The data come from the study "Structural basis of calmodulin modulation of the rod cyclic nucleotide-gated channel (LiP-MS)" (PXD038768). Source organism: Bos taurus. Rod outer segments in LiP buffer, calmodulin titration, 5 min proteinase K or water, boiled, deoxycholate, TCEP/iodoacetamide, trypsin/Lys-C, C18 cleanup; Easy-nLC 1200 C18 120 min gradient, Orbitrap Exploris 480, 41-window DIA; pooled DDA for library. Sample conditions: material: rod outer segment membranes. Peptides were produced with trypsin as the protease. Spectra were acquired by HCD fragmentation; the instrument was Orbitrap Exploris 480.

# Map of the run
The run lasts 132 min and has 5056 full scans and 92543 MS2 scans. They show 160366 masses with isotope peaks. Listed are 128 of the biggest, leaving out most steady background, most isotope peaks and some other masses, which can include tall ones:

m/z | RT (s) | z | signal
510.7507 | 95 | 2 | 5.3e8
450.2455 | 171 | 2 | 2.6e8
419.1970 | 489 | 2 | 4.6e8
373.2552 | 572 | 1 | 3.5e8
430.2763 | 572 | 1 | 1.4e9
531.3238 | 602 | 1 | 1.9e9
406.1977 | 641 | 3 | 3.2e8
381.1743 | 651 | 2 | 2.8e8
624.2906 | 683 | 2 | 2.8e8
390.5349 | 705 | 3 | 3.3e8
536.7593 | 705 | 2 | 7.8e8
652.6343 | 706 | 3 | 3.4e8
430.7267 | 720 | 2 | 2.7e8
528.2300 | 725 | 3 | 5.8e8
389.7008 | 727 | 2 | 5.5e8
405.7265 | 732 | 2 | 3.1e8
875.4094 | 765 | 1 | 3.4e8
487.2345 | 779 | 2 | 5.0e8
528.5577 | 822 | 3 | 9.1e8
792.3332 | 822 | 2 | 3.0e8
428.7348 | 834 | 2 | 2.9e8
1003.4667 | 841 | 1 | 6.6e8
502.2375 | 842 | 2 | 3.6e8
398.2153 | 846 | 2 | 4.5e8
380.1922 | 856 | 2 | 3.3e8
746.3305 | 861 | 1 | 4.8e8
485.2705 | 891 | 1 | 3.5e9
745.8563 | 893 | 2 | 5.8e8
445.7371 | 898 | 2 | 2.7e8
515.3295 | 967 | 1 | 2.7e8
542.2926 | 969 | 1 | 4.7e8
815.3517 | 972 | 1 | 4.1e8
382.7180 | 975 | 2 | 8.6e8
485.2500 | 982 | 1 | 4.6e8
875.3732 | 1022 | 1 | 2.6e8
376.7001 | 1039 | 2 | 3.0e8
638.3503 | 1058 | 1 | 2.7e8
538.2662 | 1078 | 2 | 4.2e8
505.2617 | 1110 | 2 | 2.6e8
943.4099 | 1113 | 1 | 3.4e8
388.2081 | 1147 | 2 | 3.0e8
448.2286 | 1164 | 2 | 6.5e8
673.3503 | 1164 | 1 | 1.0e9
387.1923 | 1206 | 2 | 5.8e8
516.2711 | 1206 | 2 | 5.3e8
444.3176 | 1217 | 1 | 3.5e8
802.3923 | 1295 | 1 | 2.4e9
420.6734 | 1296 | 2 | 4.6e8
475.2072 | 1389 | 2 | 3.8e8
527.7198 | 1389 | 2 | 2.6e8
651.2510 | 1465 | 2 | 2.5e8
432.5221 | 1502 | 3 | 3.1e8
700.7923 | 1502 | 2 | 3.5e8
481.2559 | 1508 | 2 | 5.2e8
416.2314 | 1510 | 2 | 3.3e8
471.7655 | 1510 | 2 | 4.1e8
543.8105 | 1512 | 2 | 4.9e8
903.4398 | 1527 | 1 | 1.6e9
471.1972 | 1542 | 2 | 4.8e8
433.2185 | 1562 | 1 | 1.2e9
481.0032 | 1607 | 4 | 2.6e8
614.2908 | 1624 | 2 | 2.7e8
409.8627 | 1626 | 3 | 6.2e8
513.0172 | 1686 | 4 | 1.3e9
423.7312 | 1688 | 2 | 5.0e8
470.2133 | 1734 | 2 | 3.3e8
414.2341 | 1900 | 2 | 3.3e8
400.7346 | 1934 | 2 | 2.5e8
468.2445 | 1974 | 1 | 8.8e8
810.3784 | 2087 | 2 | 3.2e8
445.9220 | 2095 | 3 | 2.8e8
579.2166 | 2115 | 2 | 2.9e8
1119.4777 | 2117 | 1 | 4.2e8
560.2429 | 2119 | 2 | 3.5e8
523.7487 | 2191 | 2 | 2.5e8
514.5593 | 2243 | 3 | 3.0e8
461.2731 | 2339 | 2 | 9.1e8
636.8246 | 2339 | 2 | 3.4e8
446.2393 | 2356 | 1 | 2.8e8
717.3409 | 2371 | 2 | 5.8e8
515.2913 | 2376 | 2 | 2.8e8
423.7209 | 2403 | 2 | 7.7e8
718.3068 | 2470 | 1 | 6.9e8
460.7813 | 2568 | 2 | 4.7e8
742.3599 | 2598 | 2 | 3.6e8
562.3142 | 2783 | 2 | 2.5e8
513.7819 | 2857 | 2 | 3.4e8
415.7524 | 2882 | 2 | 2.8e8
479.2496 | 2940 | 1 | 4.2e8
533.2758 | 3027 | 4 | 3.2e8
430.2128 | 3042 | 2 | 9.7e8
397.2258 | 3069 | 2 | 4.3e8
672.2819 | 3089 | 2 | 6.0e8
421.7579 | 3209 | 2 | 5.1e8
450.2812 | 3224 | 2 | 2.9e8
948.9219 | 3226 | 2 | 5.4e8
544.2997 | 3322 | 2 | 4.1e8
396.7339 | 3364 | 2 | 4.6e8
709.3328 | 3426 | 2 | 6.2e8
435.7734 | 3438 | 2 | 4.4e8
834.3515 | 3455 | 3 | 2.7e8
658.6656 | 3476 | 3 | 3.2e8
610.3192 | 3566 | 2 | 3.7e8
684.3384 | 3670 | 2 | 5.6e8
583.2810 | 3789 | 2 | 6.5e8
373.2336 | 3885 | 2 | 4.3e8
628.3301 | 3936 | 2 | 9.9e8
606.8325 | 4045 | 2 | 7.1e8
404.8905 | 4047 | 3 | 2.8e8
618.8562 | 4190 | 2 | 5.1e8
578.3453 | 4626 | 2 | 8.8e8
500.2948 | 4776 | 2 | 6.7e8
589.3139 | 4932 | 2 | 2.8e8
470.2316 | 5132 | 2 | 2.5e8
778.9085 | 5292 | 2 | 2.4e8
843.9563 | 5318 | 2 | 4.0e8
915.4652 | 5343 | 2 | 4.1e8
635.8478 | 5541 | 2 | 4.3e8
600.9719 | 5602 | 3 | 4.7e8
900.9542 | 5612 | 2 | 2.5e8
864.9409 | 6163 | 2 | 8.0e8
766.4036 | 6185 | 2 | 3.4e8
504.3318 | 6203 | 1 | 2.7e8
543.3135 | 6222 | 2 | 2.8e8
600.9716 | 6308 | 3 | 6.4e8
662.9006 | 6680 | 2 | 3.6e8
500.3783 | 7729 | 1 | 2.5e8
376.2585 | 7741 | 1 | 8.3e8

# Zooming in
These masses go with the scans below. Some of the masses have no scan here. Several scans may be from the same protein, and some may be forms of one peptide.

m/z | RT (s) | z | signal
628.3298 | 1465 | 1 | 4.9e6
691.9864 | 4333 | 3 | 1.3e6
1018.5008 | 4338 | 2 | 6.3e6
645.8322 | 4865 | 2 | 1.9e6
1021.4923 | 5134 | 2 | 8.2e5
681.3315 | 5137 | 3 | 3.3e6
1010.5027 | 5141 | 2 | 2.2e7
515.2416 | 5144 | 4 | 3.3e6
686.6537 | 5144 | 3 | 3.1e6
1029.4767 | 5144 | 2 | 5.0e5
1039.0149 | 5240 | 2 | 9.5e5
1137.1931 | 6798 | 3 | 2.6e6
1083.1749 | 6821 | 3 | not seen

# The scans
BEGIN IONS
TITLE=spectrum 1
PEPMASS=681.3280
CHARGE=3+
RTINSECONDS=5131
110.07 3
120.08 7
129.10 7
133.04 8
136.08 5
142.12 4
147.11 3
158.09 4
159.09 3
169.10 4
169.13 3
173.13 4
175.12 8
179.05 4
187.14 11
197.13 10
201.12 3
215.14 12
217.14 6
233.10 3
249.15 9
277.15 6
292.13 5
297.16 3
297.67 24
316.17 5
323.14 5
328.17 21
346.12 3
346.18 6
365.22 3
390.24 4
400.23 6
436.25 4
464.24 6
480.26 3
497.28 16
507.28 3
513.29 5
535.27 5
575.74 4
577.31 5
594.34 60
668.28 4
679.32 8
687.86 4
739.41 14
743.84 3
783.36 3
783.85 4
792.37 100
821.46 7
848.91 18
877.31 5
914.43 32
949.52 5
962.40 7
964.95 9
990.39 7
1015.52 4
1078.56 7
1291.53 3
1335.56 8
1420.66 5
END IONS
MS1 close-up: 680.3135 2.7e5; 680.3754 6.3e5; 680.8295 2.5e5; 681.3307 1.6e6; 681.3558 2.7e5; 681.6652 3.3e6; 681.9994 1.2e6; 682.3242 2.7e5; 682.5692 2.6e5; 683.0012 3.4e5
Suggested sequence: LTMLPEC[Carbamidomethyl]PEGAGGLPPPQR plus a sodium ion in place of a proton (+21.982 Da), site not determined
Certainty: 0.90
Annotated peaks:
ion	m/z
y15 2+	792.37
y5	594.34
y17 2+	914.43
y5 2+	297.67
b3-H2O	328.17
y16 2+	848.91
y4	497.28
b2	215.14
a2	187.14
b2-H2O	197.13
y4 2+	249.15
y18 2+	964.95
y1	175.12
y13 2+	679.32
b13	1335.56
imm(C(cam))	133.04
y8	821.46
y3	400.23
b3	346.18
y10	949.52
y5-NH3	577.31
y15-NH3 2+	783.85
y1-NH3	158.09
y14 2+	743.84
internal-TM	233.10
y15-H2O 2+	783.36
internal-GLPP	365.22
y4-NH3	480.26

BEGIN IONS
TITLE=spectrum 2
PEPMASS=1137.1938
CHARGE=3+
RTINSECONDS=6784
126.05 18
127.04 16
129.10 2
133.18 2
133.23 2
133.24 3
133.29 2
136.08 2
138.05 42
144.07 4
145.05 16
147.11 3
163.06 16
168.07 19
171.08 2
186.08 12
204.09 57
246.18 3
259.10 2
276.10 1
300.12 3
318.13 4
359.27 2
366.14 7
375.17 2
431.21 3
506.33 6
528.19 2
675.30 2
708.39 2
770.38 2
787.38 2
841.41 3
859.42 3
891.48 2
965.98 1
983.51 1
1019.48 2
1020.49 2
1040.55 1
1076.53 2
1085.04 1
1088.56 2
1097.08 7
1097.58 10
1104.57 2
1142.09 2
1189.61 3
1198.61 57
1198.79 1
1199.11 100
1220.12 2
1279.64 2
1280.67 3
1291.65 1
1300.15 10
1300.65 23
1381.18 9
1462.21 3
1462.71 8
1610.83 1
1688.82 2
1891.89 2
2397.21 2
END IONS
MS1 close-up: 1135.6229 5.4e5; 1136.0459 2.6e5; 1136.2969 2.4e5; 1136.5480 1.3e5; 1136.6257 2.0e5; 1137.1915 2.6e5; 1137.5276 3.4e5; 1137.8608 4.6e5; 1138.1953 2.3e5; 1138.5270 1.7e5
Suggested sequence: STEILQDLTDRN[Glycan:HexNAc2Hex5]VSDFLVK
Certainty: 0.90
Annotated peaks:
ion	m/z
Y1 2+ M+1	1199.11
Y1 2+	1198.61
ox HexNAc	204.09
ox HexNAc fragment	138.05
Y2 2+ M+1	1300.65
ox HexNAc-2H2O	168.07
ox HexNAc-H2O	186.08
Y2 2+	1300.15
Y0 2+ M+1	1097.58
Y3 2+	1381.18
Y4 2+ M+1	1462.71
ox HexHexNAc	366.14
Y0 2+	1097.08
y4	506.33
b3	318.13
ox HexNAc fragment	144.07
y1	147.11
Y4 2+	1462.21
y2	246.18
b4	431.21
b3-H2O	300.12
y1-H2O	129.10
b2-H2O	171.08
y6	708.39
b7	787.38
ox Hex2HexNAc	528.19
y3	359.27
b17-NH3 2+	965.98
b9-H2O	983.51

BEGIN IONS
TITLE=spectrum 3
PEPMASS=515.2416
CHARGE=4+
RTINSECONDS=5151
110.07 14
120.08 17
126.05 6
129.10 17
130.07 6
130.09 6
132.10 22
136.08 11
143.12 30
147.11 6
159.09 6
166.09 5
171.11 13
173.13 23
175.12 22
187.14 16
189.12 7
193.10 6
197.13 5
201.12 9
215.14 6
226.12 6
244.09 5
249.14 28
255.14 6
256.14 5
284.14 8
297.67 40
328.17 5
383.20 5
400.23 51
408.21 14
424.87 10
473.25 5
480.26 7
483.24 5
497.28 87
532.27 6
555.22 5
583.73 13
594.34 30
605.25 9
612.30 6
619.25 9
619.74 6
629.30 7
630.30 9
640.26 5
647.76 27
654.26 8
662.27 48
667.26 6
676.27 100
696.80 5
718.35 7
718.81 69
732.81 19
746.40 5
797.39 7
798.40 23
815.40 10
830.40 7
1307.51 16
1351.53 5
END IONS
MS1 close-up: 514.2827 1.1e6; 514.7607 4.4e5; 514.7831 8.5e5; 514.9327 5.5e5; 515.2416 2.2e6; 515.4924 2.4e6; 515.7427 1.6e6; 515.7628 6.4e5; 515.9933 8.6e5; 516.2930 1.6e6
Suggested sequence: LTMLPEC[Carbamidomethyl]PEGAGGLPPPQR and a calcium ion in place of two protons (+37.947 Da), position not fixed by the fragments
Certainty: 0.40
Annotated peaks:
ion	m/z
y4	497.28
y3	400.23
y5 2+	297.67
y5	594.34
y4 2+	249.14
y1	175.12
a2	187.14
y4-NH3	480.26
b2	215.14
y3-NH3	383.20
b13	1351.53
b3-H2O	328.17
b2-H2O	197.13

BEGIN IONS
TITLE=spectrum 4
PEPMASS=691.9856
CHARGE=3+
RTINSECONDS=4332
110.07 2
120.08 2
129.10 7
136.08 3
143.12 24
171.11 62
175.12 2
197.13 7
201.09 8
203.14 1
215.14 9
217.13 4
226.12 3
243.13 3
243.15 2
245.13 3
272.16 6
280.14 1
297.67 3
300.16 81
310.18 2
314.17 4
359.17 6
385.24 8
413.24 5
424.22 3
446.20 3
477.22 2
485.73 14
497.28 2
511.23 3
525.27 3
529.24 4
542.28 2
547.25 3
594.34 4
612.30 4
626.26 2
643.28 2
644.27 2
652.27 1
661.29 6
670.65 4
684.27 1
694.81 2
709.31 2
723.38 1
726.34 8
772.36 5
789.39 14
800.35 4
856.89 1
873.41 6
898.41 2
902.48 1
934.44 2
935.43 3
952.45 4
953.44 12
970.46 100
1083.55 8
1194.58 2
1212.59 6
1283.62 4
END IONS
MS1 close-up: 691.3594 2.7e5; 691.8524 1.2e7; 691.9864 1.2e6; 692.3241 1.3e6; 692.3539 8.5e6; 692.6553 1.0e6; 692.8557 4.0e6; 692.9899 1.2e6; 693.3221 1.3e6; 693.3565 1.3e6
Suggested sequence: LTM[Oxidation]LPEC[Carbamidomethyl]PEGAGGLPPPQR, carrying a calcium ion in place of two protons (+37.947 Da) at an undetermined site
Certainty: 0.40
Annotated peaks:
ion	m/z
b2	215.14
b2-H2O	197.13
y5	594.34
y15 2+	800.35
precursor-CH4SO 3+	670.65
y5 2+	297.67
y1	175.12
y4	497.28
y16 2+	856.89

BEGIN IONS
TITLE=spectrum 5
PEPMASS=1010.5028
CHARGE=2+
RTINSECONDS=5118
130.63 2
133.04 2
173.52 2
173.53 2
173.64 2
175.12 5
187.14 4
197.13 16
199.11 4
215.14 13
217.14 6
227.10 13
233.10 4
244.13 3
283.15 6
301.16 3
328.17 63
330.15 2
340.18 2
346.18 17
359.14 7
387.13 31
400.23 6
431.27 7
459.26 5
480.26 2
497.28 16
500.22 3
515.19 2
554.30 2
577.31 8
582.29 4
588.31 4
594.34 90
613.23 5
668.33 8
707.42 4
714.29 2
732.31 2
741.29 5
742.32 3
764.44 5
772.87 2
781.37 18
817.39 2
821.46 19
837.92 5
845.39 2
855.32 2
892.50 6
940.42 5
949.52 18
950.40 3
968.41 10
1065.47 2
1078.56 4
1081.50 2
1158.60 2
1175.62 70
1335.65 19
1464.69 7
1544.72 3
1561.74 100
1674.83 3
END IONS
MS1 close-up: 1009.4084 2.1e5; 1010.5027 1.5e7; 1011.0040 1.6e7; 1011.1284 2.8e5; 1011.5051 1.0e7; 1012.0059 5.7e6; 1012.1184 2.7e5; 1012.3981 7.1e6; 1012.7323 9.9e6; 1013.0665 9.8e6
Against scan 1, this peptide measures about 21.97 Da lighter. Recurring here: scan 1's b2, b3, y1, y3, y4, y5, y8 and y10. Moved by the same mass, divided by the ion's charge: that scan's y13 2+ to 668.33, y15 2+ to 781.37, y16 2+ to 837.92.
Suggested sequence: LTMLPEC[Carbamidomethyl]PEGAGGLPPPQR
Certainty: 0.99
Annotated peaks:
ion	m/z
y15	1561.74
y5	594.34
y12	1175.62
b3-H2O	328.17
internal-PEC[Carbamidomethyl]	387.13
y13	1335.65
y8	821.46
y10	949.52
y15 2+	781.37
b3	346.18
b2-H2O	197.13
y4	497.28
b2	215.14
internal-PE	227.10
y13 2+	668.33
y5-NH3	577.31
y14	1464.69
a4	431.27
y3	400.23
y9	892.50
y7	764.44
b4	459.26
y16 2+	837.92
internal-PEC[Carbamidomethyl]PE	613.23
y1	175.12
internal-TM	233.10
y11	1078.56
internal-PE-CO	199.11
a2	187.14
y12 2+	588.31
y6	707.42
internal-LPEC[Carbamidomethyl]	500.22
y15-NH3	1544.72
y16	1674.83
y4-NH3	480.26
imm(C(cam))	133.04
b7	845.39
a7	817.39
y15-NH3 2+	772.87
y12-NH3	1158.60
internal-LPE	340.18

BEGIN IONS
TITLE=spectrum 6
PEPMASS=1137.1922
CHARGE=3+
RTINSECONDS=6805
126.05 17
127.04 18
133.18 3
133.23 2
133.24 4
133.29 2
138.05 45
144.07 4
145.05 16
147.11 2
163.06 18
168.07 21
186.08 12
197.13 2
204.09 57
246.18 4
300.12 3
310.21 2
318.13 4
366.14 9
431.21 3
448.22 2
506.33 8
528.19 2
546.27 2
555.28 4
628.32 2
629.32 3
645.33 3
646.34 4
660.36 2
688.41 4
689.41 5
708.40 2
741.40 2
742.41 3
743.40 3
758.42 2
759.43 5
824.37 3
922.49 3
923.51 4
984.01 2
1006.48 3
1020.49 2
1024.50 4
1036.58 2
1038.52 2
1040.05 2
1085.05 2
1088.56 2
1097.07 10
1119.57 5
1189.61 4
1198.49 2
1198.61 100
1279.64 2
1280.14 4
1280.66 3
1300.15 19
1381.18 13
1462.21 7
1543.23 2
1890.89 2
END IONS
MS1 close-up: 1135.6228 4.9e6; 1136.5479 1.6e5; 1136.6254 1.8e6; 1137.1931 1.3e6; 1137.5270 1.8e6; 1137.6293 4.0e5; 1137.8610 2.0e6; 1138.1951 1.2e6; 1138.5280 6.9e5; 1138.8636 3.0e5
Suggested sequence: STEILQDLTDRN[Glycan:HexNAc2Hex5]VSDFLVK
Certainty: 0.90
Annotated peaks:
ion	m/z
Y1 2+	1198.61
ox HexNAc	204.09
ox HexNAc fragment	138.05
ox HexNAc-2H2O	168.07
Y2 2+	1300.15
Y3 2+	1381.18
ox HexNAc-H2O	186.08
Y0 2+	1097.07
ox HexHexNAc	366.14
y4	506.33
Y4 2+	1462.21
b3	318.13
y2	246.18
ox HexNAc fragment	144.07
b3-H2O	300.12
b4	431.21
b11-NH3 2+	628.32
ox Hex2HexNAc	528.19
y1	147.11
Y5 2+	1543.23
y6	708.40

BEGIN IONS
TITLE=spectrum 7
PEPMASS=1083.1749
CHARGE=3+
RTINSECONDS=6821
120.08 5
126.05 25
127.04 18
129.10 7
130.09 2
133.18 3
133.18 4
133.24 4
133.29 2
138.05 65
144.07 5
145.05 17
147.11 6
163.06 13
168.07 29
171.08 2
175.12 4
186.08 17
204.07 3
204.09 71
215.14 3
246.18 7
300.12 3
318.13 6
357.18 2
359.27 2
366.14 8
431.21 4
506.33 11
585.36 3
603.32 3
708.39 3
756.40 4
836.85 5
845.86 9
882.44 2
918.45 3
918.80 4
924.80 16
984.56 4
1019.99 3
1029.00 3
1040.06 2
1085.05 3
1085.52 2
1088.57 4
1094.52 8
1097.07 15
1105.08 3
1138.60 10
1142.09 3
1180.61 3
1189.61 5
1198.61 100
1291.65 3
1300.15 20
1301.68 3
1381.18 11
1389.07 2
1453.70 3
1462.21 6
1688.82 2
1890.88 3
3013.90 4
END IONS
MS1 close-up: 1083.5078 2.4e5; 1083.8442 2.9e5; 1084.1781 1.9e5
Suggested sequence: STEILQDLTDRN[Glycan:HexNAc2Hex4]VSDFLVK
Certainty: 0.90
Annotated peaks:
ion	m/z
Y1 2+	1198.61
ox HexNAc	204.09
ox HexNAc fragment	138.05
ox HexNAc-2H2O	168.07
Y2 2+	1300.15
ox HexNAc-H2O	186.08
Y0 2+	1097.07
Y3 2+	1381.18
y4	506.33
ox HexHexNAc	366.14
y2	246.18
y1-H2O	129.10
y1	147.11
b3	318.13
Y4 2+	1462.21
ox HexNAc fragment	144.07
imm(F)	120.08
b4	431.21
b3-H2O	300.12
internal-LT	215.14
y6	708.39
internal-LQD	357.18
y1-NH3	130.09
b2-H2O	171.08
y3	359.27

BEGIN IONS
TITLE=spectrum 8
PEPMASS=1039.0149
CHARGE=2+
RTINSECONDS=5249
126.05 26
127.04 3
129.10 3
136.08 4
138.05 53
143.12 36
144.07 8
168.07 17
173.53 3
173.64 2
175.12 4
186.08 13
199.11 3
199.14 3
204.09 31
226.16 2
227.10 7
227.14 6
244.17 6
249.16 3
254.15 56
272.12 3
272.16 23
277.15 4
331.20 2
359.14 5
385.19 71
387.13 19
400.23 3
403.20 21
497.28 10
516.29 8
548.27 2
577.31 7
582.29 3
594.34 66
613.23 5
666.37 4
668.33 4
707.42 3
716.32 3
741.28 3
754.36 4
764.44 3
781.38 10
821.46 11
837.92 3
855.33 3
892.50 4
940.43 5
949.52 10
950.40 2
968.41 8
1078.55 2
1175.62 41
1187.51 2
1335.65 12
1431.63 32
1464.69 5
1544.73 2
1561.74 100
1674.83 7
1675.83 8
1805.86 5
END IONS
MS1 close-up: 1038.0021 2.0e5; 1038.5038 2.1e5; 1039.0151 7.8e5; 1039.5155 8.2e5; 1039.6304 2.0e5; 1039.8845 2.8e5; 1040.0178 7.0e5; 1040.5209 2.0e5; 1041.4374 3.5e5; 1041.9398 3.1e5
Against scan 5, this peptide measures about 57.02 Da heavier. Recurring here: that scan's y12, y13, y13 2+, y14, y15, y15 2+, y16 and y16 2+. Moved by the same mass: scan 5's b2 to 272.16, b3 to 403.20, b4 to 516.29.
Suggested sequence: [Carbamidomethyl]-LTMLPEC[Carbamidomethyl]PEGAGGLPPPQR
Certainty: 0.70
Annotated peaks:
ion	m/z
y15	1561.74
b3-H2O	385.19
y5	594.34
b2-H2O	254.15
y12	1175.62
a1	143.12
b2	272.16
b3	403.20
internal-PEC[Carbamidomethyl]	387.13
y13	1335.65
y8	821.46
y4	497.28
y15 2+	781.38
y10	949.52
y16 M+1	1675.83
b4	516.29
y5-NH3	577.31
internal-PE	227.10
y16	1674.83
a2	244.17
y17	1805.86
y14	1464.69
internal-PEC[Carbamidomethyl]PE	613.23
y1	175.12
y13 2+	668.33
y9	892.50
y3	400.23
y7	764.44
y16 2+	837.92
internal-PE-CO	199.11
y6	707.42
y15-NH3	1544.73
y11	1078.55

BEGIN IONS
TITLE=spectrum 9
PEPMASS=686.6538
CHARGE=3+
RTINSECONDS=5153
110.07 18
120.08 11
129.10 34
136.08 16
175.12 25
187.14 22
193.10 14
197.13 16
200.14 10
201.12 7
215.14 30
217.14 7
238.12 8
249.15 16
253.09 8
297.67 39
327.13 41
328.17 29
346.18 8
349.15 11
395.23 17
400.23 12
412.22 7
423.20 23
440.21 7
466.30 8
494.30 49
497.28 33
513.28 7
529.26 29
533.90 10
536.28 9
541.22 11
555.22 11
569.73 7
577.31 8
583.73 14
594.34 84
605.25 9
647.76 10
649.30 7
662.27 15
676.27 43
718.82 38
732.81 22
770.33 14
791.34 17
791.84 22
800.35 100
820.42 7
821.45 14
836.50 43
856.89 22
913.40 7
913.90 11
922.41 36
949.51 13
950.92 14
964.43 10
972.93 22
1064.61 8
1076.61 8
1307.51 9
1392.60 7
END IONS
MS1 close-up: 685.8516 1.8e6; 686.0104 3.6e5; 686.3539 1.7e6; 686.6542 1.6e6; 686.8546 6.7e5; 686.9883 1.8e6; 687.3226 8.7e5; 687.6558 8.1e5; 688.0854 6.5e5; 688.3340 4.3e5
Against scan 5, the neutral mass is about 37.95 Da heavier. Recurring here: that scan's b2, b3, y1, y3, y4 and y5. Shifted by that mass, divided by the ion's charge: that scan's y15 2+ to 800.35, y16 2+ to 856.89.
Suggested sequence: LTMLPEC[Carbamidomethyl]PEGAGGLPPPQR and a calcium ion in place of two protons (+37.947 Da), position not fixed by the fragments
Certainty: 0.90
Annotated peaks:
ion	m/z
y15 2+	800.35
y5	594.34
y5 2+	297.67
y17 2+	922.41
y4	497.28
b2	215.14
b3-H2O	328.17
y1	175.12
y15-NH3 2+	791.84
y18 2+	972.93
a2	187.14
y16 2+	856.89
y15-H2O 2+	791.34
y4 2+	249.15
b2-H2O	197.13
y3	400.23
y17-NH3 2+	913.90
y18-NH3 2+	964.43
b3	346.18
y5-NH3	577.31
y17-H2O 2+	913.40

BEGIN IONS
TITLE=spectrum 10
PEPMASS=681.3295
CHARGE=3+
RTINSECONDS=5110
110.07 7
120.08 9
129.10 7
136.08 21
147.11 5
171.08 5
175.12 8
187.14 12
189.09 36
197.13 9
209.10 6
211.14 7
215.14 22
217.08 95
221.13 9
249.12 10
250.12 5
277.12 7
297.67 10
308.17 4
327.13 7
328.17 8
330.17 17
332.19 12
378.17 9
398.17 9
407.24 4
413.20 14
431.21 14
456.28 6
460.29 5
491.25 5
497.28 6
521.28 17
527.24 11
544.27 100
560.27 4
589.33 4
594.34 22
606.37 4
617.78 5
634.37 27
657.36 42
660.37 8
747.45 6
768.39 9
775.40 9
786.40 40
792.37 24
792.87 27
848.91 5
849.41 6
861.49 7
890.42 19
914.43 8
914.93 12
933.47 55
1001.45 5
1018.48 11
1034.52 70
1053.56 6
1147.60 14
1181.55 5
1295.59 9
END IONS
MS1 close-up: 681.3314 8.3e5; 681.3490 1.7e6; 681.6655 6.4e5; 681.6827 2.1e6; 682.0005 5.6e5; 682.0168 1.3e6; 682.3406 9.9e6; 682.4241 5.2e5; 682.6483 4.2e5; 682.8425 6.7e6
Suggested sequence: LTMLPEC[Carbamidomethyl]PEGAGGLPPPQR with a sodium ion in place of a proton (+21.982 Da) (unlocalised)
Certainty: 0.40
Annotated peaks:
ion	m/z
y15 2+ M+1	792.87
y15 2+	792.37
b2	215.14
y5	594.34
a2	187.14
y17 2+ M+1	914.93
y5 2+	297.67
b2-H2O	197.13
y17 2+	914.43
y1	175.12
b3-H2O	328.17
y4	497.28
y16 2+ M+1	849.41
y16 2+	848.91

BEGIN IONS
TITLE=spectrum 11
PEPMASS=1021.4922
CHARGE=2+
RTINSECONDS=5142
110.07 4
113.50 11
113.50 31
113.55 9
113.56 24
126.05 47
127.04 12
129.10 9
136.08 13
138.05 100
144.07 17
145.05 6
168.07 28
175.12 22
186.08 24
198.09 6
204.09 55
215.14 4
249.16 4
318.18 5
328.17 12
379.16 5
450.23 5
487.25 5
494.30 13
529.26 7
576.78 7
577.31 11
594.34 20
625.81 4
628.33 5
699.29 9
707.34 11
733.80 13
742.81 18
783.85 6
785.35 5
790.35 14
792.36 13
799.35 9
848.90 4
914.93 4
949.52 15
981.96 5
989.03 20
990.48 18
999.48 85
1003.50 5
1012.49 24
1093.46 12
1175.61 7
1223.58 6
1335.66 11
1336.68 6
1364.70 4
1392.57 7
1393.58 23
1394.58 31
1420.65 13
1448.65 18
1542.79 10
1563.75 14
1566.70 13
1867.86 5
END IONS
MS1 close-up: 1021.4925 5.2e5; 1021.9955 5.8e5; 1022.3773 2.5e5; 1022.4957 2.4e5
Suggested sequence: LTMLPEC[Carbamidomethyl]PEGAGGLPPPQR + a sodium ion in place of a proton (+21.982 Da) (site open)
Certainty: 0.40
Annotated peaks:
ion	m/z
precursor-H2O 2+	1012.49
y1	175.12
y5	594.34
b14	1448.65
y10	949.52
y15-NH3	1566.70
a14	1420.65
y15 2+	792.36
b9	1093.46
b3-H2O	328.17
y5-NH3	577.31
b6	707.34
y12	1175.61
y15-NH3 2+	783.85
b18	1867.86
y16 2+	848.90
b2	215.14

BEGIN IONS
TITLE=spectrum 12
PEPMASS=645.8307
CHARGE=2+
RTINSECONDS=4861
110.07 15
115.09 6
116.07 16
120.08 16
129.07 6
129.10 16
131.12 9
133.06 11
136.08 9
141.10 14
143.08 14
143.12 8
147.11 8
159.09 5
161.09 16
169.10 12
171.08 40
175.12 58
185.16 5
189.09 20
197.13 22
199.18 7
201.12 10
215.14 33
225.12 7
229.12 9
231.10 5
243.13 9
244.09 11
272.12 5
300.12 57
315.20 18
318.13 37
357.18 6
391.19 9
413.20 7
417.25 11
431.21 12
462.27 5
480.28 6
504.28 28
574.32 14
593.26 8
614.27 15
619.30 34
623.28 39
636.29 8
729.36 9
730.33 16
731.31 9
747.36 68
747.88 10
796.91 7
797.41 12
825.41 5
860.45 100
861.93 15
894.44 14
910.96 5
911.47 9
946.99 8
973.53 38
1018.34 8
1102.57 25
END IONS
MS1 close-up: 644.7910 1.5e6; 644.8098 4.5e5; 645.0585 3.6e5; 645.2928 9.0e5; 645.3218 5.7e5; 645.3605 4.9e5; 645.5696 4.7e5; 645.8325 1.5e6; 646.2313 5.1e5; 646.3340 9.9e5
Suggested sequence: STEILQDLTDR
Certainty: 0.99
Annotated peaks:
ion	m/z
y7	860.45
y6	747.36
y1	175.12
b3-H2O	300.12
b2-H2O	171.08
y8	973.53
b3	318.13
y5	619.30
internal-LT	215.14
y4	504.28
y9	1102.57
internal-LT-H2O	197.13
b2	189.09
y6-NH3	730.33
a2	161.09
b4	431.21
internal-QD	244.09
internal-DL-CO	201.12
y3	391.19
internal-DL	229.12
internal-EI	243.13
internal-EI-H2O	225.12
b4-H2O	413.20
internal-LQD	357.18
internal-TE	231.10

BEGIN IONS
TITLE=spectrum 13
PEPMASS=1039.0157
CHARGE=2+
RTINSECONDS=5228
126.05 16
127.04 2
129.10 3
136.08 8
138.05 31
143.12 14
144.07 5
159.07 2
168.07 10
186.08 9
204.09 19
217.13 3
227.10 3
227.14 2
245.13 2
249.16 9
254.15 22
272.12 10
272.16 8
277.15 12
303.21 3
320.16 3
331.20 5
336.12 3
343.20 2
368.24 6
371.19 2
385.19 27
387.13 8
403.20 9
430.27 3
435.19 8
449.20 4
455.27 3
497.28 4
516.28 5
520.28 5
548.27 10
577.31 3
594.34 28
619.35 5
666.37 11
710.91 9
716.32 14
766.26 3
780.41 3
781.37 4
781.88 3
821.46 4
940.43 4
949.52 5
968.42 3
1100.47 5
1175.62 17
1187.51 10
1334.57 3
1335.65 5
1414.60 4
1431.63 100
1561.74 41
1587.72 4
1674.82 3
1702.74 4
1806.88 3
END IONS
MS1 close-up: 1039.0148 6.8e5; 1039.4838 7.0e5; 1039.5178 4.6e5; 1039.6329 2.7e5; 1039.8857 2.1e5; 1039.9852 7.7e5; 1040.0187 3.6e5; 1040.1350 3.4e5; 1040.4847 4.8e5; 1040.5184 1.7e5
Relative to scan 5, this peptide measures about 57.03 Da heavier. Shared peaks include scan 5's y5, y8, y10, y12, y13, y15, y15 2+ and y16. Shifted by that mass: scan 5's b2 to 272.16, b3 to 403.20, b4 to 516.28.
Suggested sequence: [Carbamidomethyl]-LTMLPEC[Carbamidomethyl]PEGAGGLPPPQR
Certainty: 0.70
Annotated peaks:
ion	m/z
y15	1561.74
y5	594.34
b3-H2O	385.19
b2-H2O	254.15
y12	1175.62
a1	143.12
b3	403.20
b2	272.16
internal-PEC[Carbamidomethyl]	387.13
y10	949.52
y13	1335.65
b4	516.28
y8	821.46
y15 2+	781.37
y4	497.28
y16	1674.82
y5-NH3	577.31

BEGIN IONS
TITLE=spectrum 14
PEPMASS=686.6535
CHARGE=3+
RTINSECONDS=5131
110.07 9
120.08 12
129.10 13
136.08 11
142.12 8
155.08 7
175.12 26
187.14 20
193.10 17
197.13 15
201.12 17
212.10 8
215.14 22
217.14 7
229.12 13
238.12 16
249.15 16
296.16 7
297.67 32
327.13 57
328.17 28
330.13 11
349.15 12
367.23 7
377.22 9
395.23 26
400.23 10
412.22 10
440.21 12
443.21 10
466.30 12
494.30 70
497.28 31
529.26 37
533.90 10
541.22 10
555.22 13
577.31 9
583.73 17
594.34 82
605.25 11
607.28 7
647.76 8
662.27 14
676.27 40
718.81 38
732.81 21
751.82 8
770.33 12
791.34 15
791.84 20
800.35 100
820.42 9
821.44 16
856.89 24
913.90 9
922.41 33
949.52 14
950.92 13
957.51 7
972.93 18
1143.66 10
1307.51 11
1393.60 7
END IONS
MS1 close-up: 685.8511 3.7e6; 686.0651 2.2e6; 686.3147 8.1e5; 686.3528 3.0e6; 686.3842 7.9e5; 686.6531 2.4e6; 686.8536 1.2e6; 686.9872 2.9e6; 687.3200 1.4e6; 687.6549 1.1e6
Same precursor as scan 9 and at about the same time. Shared peaks include that scan's y4, y4 2+, y5, y5 2+, y15 2+, y16 2+, y17 2+ and y18 2+.
Suggested sequence: LTMLPEC[Carbamidomethyl]PEGAGGLPPPQR + a calcium ion in place of two protons (+37.947 Da) (site open)
Certainty: 0.90
Annotated peaks:
ion	m/z
y15 2+	800.35
y5	594.34
y17 2+	922.41
y5 2+	297.67
y4	497.28
b3-H2O	328.17
y1	175.12
y16 2+	856.89
b2	215.14
y15-NH3 2+	791.84
a2	187.14
y18 2+	972.93
y4 2+	249.15
b2-H2O	197.13
y15-H2O 2+	791.34
y10	949.52
y3	400.23
y5-NH3	577.31
y17-NH3 2+	913.90
y14 2+	751.82
y12 2+	607.28

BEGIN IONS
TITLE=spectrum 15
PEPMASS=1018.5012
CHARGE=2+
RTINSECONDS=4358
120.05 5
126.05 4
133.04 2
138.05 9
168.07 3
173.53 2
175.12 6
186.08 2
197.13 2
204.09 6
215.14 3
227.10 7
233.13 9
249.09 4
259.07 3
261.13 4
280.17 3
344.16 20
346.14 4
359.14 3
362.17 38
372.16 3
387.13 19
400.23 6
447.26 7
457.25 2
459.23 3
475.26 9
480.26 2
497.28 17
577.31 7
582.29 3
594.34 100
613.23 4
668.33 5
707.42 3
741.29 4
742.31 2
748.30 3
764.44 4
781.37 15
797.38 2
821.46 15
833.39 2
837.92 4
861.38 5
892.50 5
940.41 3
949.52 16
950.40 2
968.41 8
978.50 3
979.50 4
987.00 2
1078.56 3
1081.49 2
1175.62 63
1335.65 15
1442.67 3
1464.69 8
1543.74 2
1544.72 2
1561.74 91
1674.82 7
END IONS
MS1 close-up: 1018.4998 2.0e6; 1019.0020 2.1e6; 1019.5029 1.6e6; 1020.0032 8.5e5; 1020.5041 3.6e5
Compared with scan 5, the neutral mass is about 16.00 Da heavier. Recurring here: that scan's y12, y13, y13 2+, y14, y15, y15 2+, y16 and y16 2+. Moved by the same mass: that scan's b3 to 362.17, b4 to 475.26, b7 to 861.38.
Suggested sequence: LTM[Oxidation]LPEC[Carbamidomethyl]PEGAGGLPPPQR
Certainty: 0.99
Annotated peaks:
ion	m/z
y5	594.34
y15	1561.74
y12	1175.62
b3	362.17
b3-H2O	344.16
internal-PEC[Carbamidomethyl]	387.13
y4	497.28
y10	949.52
y15 2+	781.37
y13	1335.65
y8	821.46
b4	475.26
internal-M[Oxidation]L-CO	233.13
y14	1464.69
a4	447.26
internal-PE	227.10
y5-NH3	577.31
y16	1674.82
y3	400.23
y1	175.12
y13 2+	668.33
b7	861.38
y9	892.50
internal-PEC[Carbamidomethyl]PE	613.23
internal-TM[Oxidation]	249.09
internal-M[Oxidation]L	261.13
y7	764.44
y16 2+	837.92
y11	1078.56
b2	215.14
internal-TM[Oxidation]LP	459.23
b14	1442.67
y6	707.42
y15-NH3	1544.72
y15-H2O	1543.74
b4-H2O	457.25
b2-H2O	197.13
b7-CH4SO	797.38
imm(C(cam))	133.04
a7	833.39
y4-NH3	480.26

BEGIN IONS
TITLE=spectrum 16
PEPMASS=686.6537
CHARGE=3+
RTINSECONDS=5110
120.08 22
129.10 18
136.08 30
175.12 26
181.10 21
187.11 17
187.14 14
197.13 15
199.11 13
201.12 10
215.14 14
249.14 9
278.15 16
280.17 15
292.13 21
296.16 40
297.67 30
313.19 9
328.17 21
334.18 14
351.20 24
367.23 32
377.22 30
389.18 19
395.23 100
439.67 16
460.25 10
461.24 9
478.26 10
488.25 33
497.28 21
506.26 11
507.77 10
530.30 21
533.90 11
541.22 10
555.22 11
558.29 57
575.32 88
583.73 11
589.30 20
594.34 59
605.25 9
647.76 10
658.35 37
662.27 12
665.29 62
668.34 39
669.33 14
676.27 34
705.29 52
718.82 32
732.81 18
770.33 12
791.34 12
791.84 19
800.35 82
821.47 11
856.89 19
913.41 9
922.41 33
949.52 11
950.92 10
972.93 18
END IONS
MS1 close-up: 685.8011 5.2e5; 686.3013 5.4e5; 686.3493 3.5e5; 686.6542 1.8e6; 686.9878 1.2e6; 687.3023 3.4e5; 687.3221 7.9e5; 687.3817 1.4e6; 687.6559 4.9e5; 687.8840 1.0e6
Same precursor as scan 9. A modification may sit on another residue here, which would move the fragments between the two sites. Shared peaks include that scan's y4, y4 2+, y5, y5 2+, y15 2+, y16 2+, y17 2+ and y18 2+.
Suggested sequence: LTMLPEC[Carbamidomethyl]PEGAGGLPPPQR and a calcium ion in place of two protons (+37.947 Da), position not fixed by the fragments
Certainty: 0.90
Annotated peaks:
ion	m/z
y15 2+	800.35
y5	594.34
b6-H2O	705.29
y17 2+	922.41
y5 2+	297.67
y1	175.12
y4	497.28
b3-H2O	328.17
y15-NH3 2+	791.84
y16 2+	856.89
y18 2+	972.93
b2-H2O	197.13
b2	215.14
a2	187.14
y15-H2O 2+	791.34
y8	821.47
y10	949.52
y17-H2O 2+	913.41
y4 2+	249.14

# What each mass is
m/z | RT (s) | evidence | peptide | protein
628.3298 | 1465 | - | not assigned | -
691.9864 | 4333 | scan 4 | LTM[Oxidation]LPEC[Carbamidomethyl]PEGAGGLPPPQR plus a calcium ion in place of two protons (+37.947 Da), site not determined (only a guess) | ABCA4, if the peptide is right
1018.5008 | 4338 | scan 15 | LTM[Oxidation]LPEC[Carbamidomethyl]PEGAGGLPPPQR | ABCA4
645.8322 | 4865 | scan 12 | STEILQDLTDR | ABCA4
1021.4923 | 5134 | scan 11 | LTMLPEC[Carbamidomethyl]PEGAGGLPPPQR, carrying a sodium ion in place of a proton (+21.982 Da) at an undetermined site (only a guess) | ABCA4, if the peptide is right
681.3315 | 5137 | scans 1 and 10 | LTMLPEC[Carbamidomethyl]PEGAGGLPPPQR, carrying a sodium ion in place of a proton (+21.982 Da) at an undetermined site | ABCA4
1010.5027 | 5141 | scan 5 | LTMLPEC[Carbamidomethyl]PEGAGGLPPPQR | ABCA4
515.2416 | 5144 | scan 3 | LTMLPEC[Carbamidomethyl]PEGAGGLPPPQR + a calcium ion in place of two protons (+37.947 Da) (site open) (only a guess) | ABCA4, if the peptide is right
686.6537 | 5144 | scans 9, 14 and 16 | LTMLPEC[Carbamidomethyl]PEGAGGLPPPQR with a calcium ion in place of two protons (+37.947 Da); the site is not settled | ABCA4
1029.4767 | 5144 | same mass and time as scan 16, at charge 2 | LTMLPEC[Carbamidomethyl]PEGAGGLPPPQR plus a calcium ion in place of two protons (+37.947 Da), site not determined | ABCA4
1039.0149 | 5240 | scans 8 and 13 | [Carbamidomethyl]-LTMLPEC[Carbamidomethyl]PEGAGGLPPPQR (uncertain) | ABCA4, if the peptide is right
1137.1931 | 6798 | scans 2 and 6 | STEILQDLTDRN[Glycan:HexNAc2Hex5]VSDFLVK | ABCA4
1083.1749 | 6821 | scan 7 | STEILQDLTDRN[Glycan:HexNAc2Hex4]VSDFLVK | ABCA4

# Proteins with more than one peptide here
- Scans 1, 2, 5, 6, 7, 9, 12, 14, 15 and 16: 3 peptides of Retinal-specific phospholipid-transporting ATPase ABCA4 (ABCA4, F1MWM0). These scans cover residues 1494-1512 and 1516-1534 of its 2281 residues. Scans 3, 4, 8, 10, 11 and 13 may belong here too.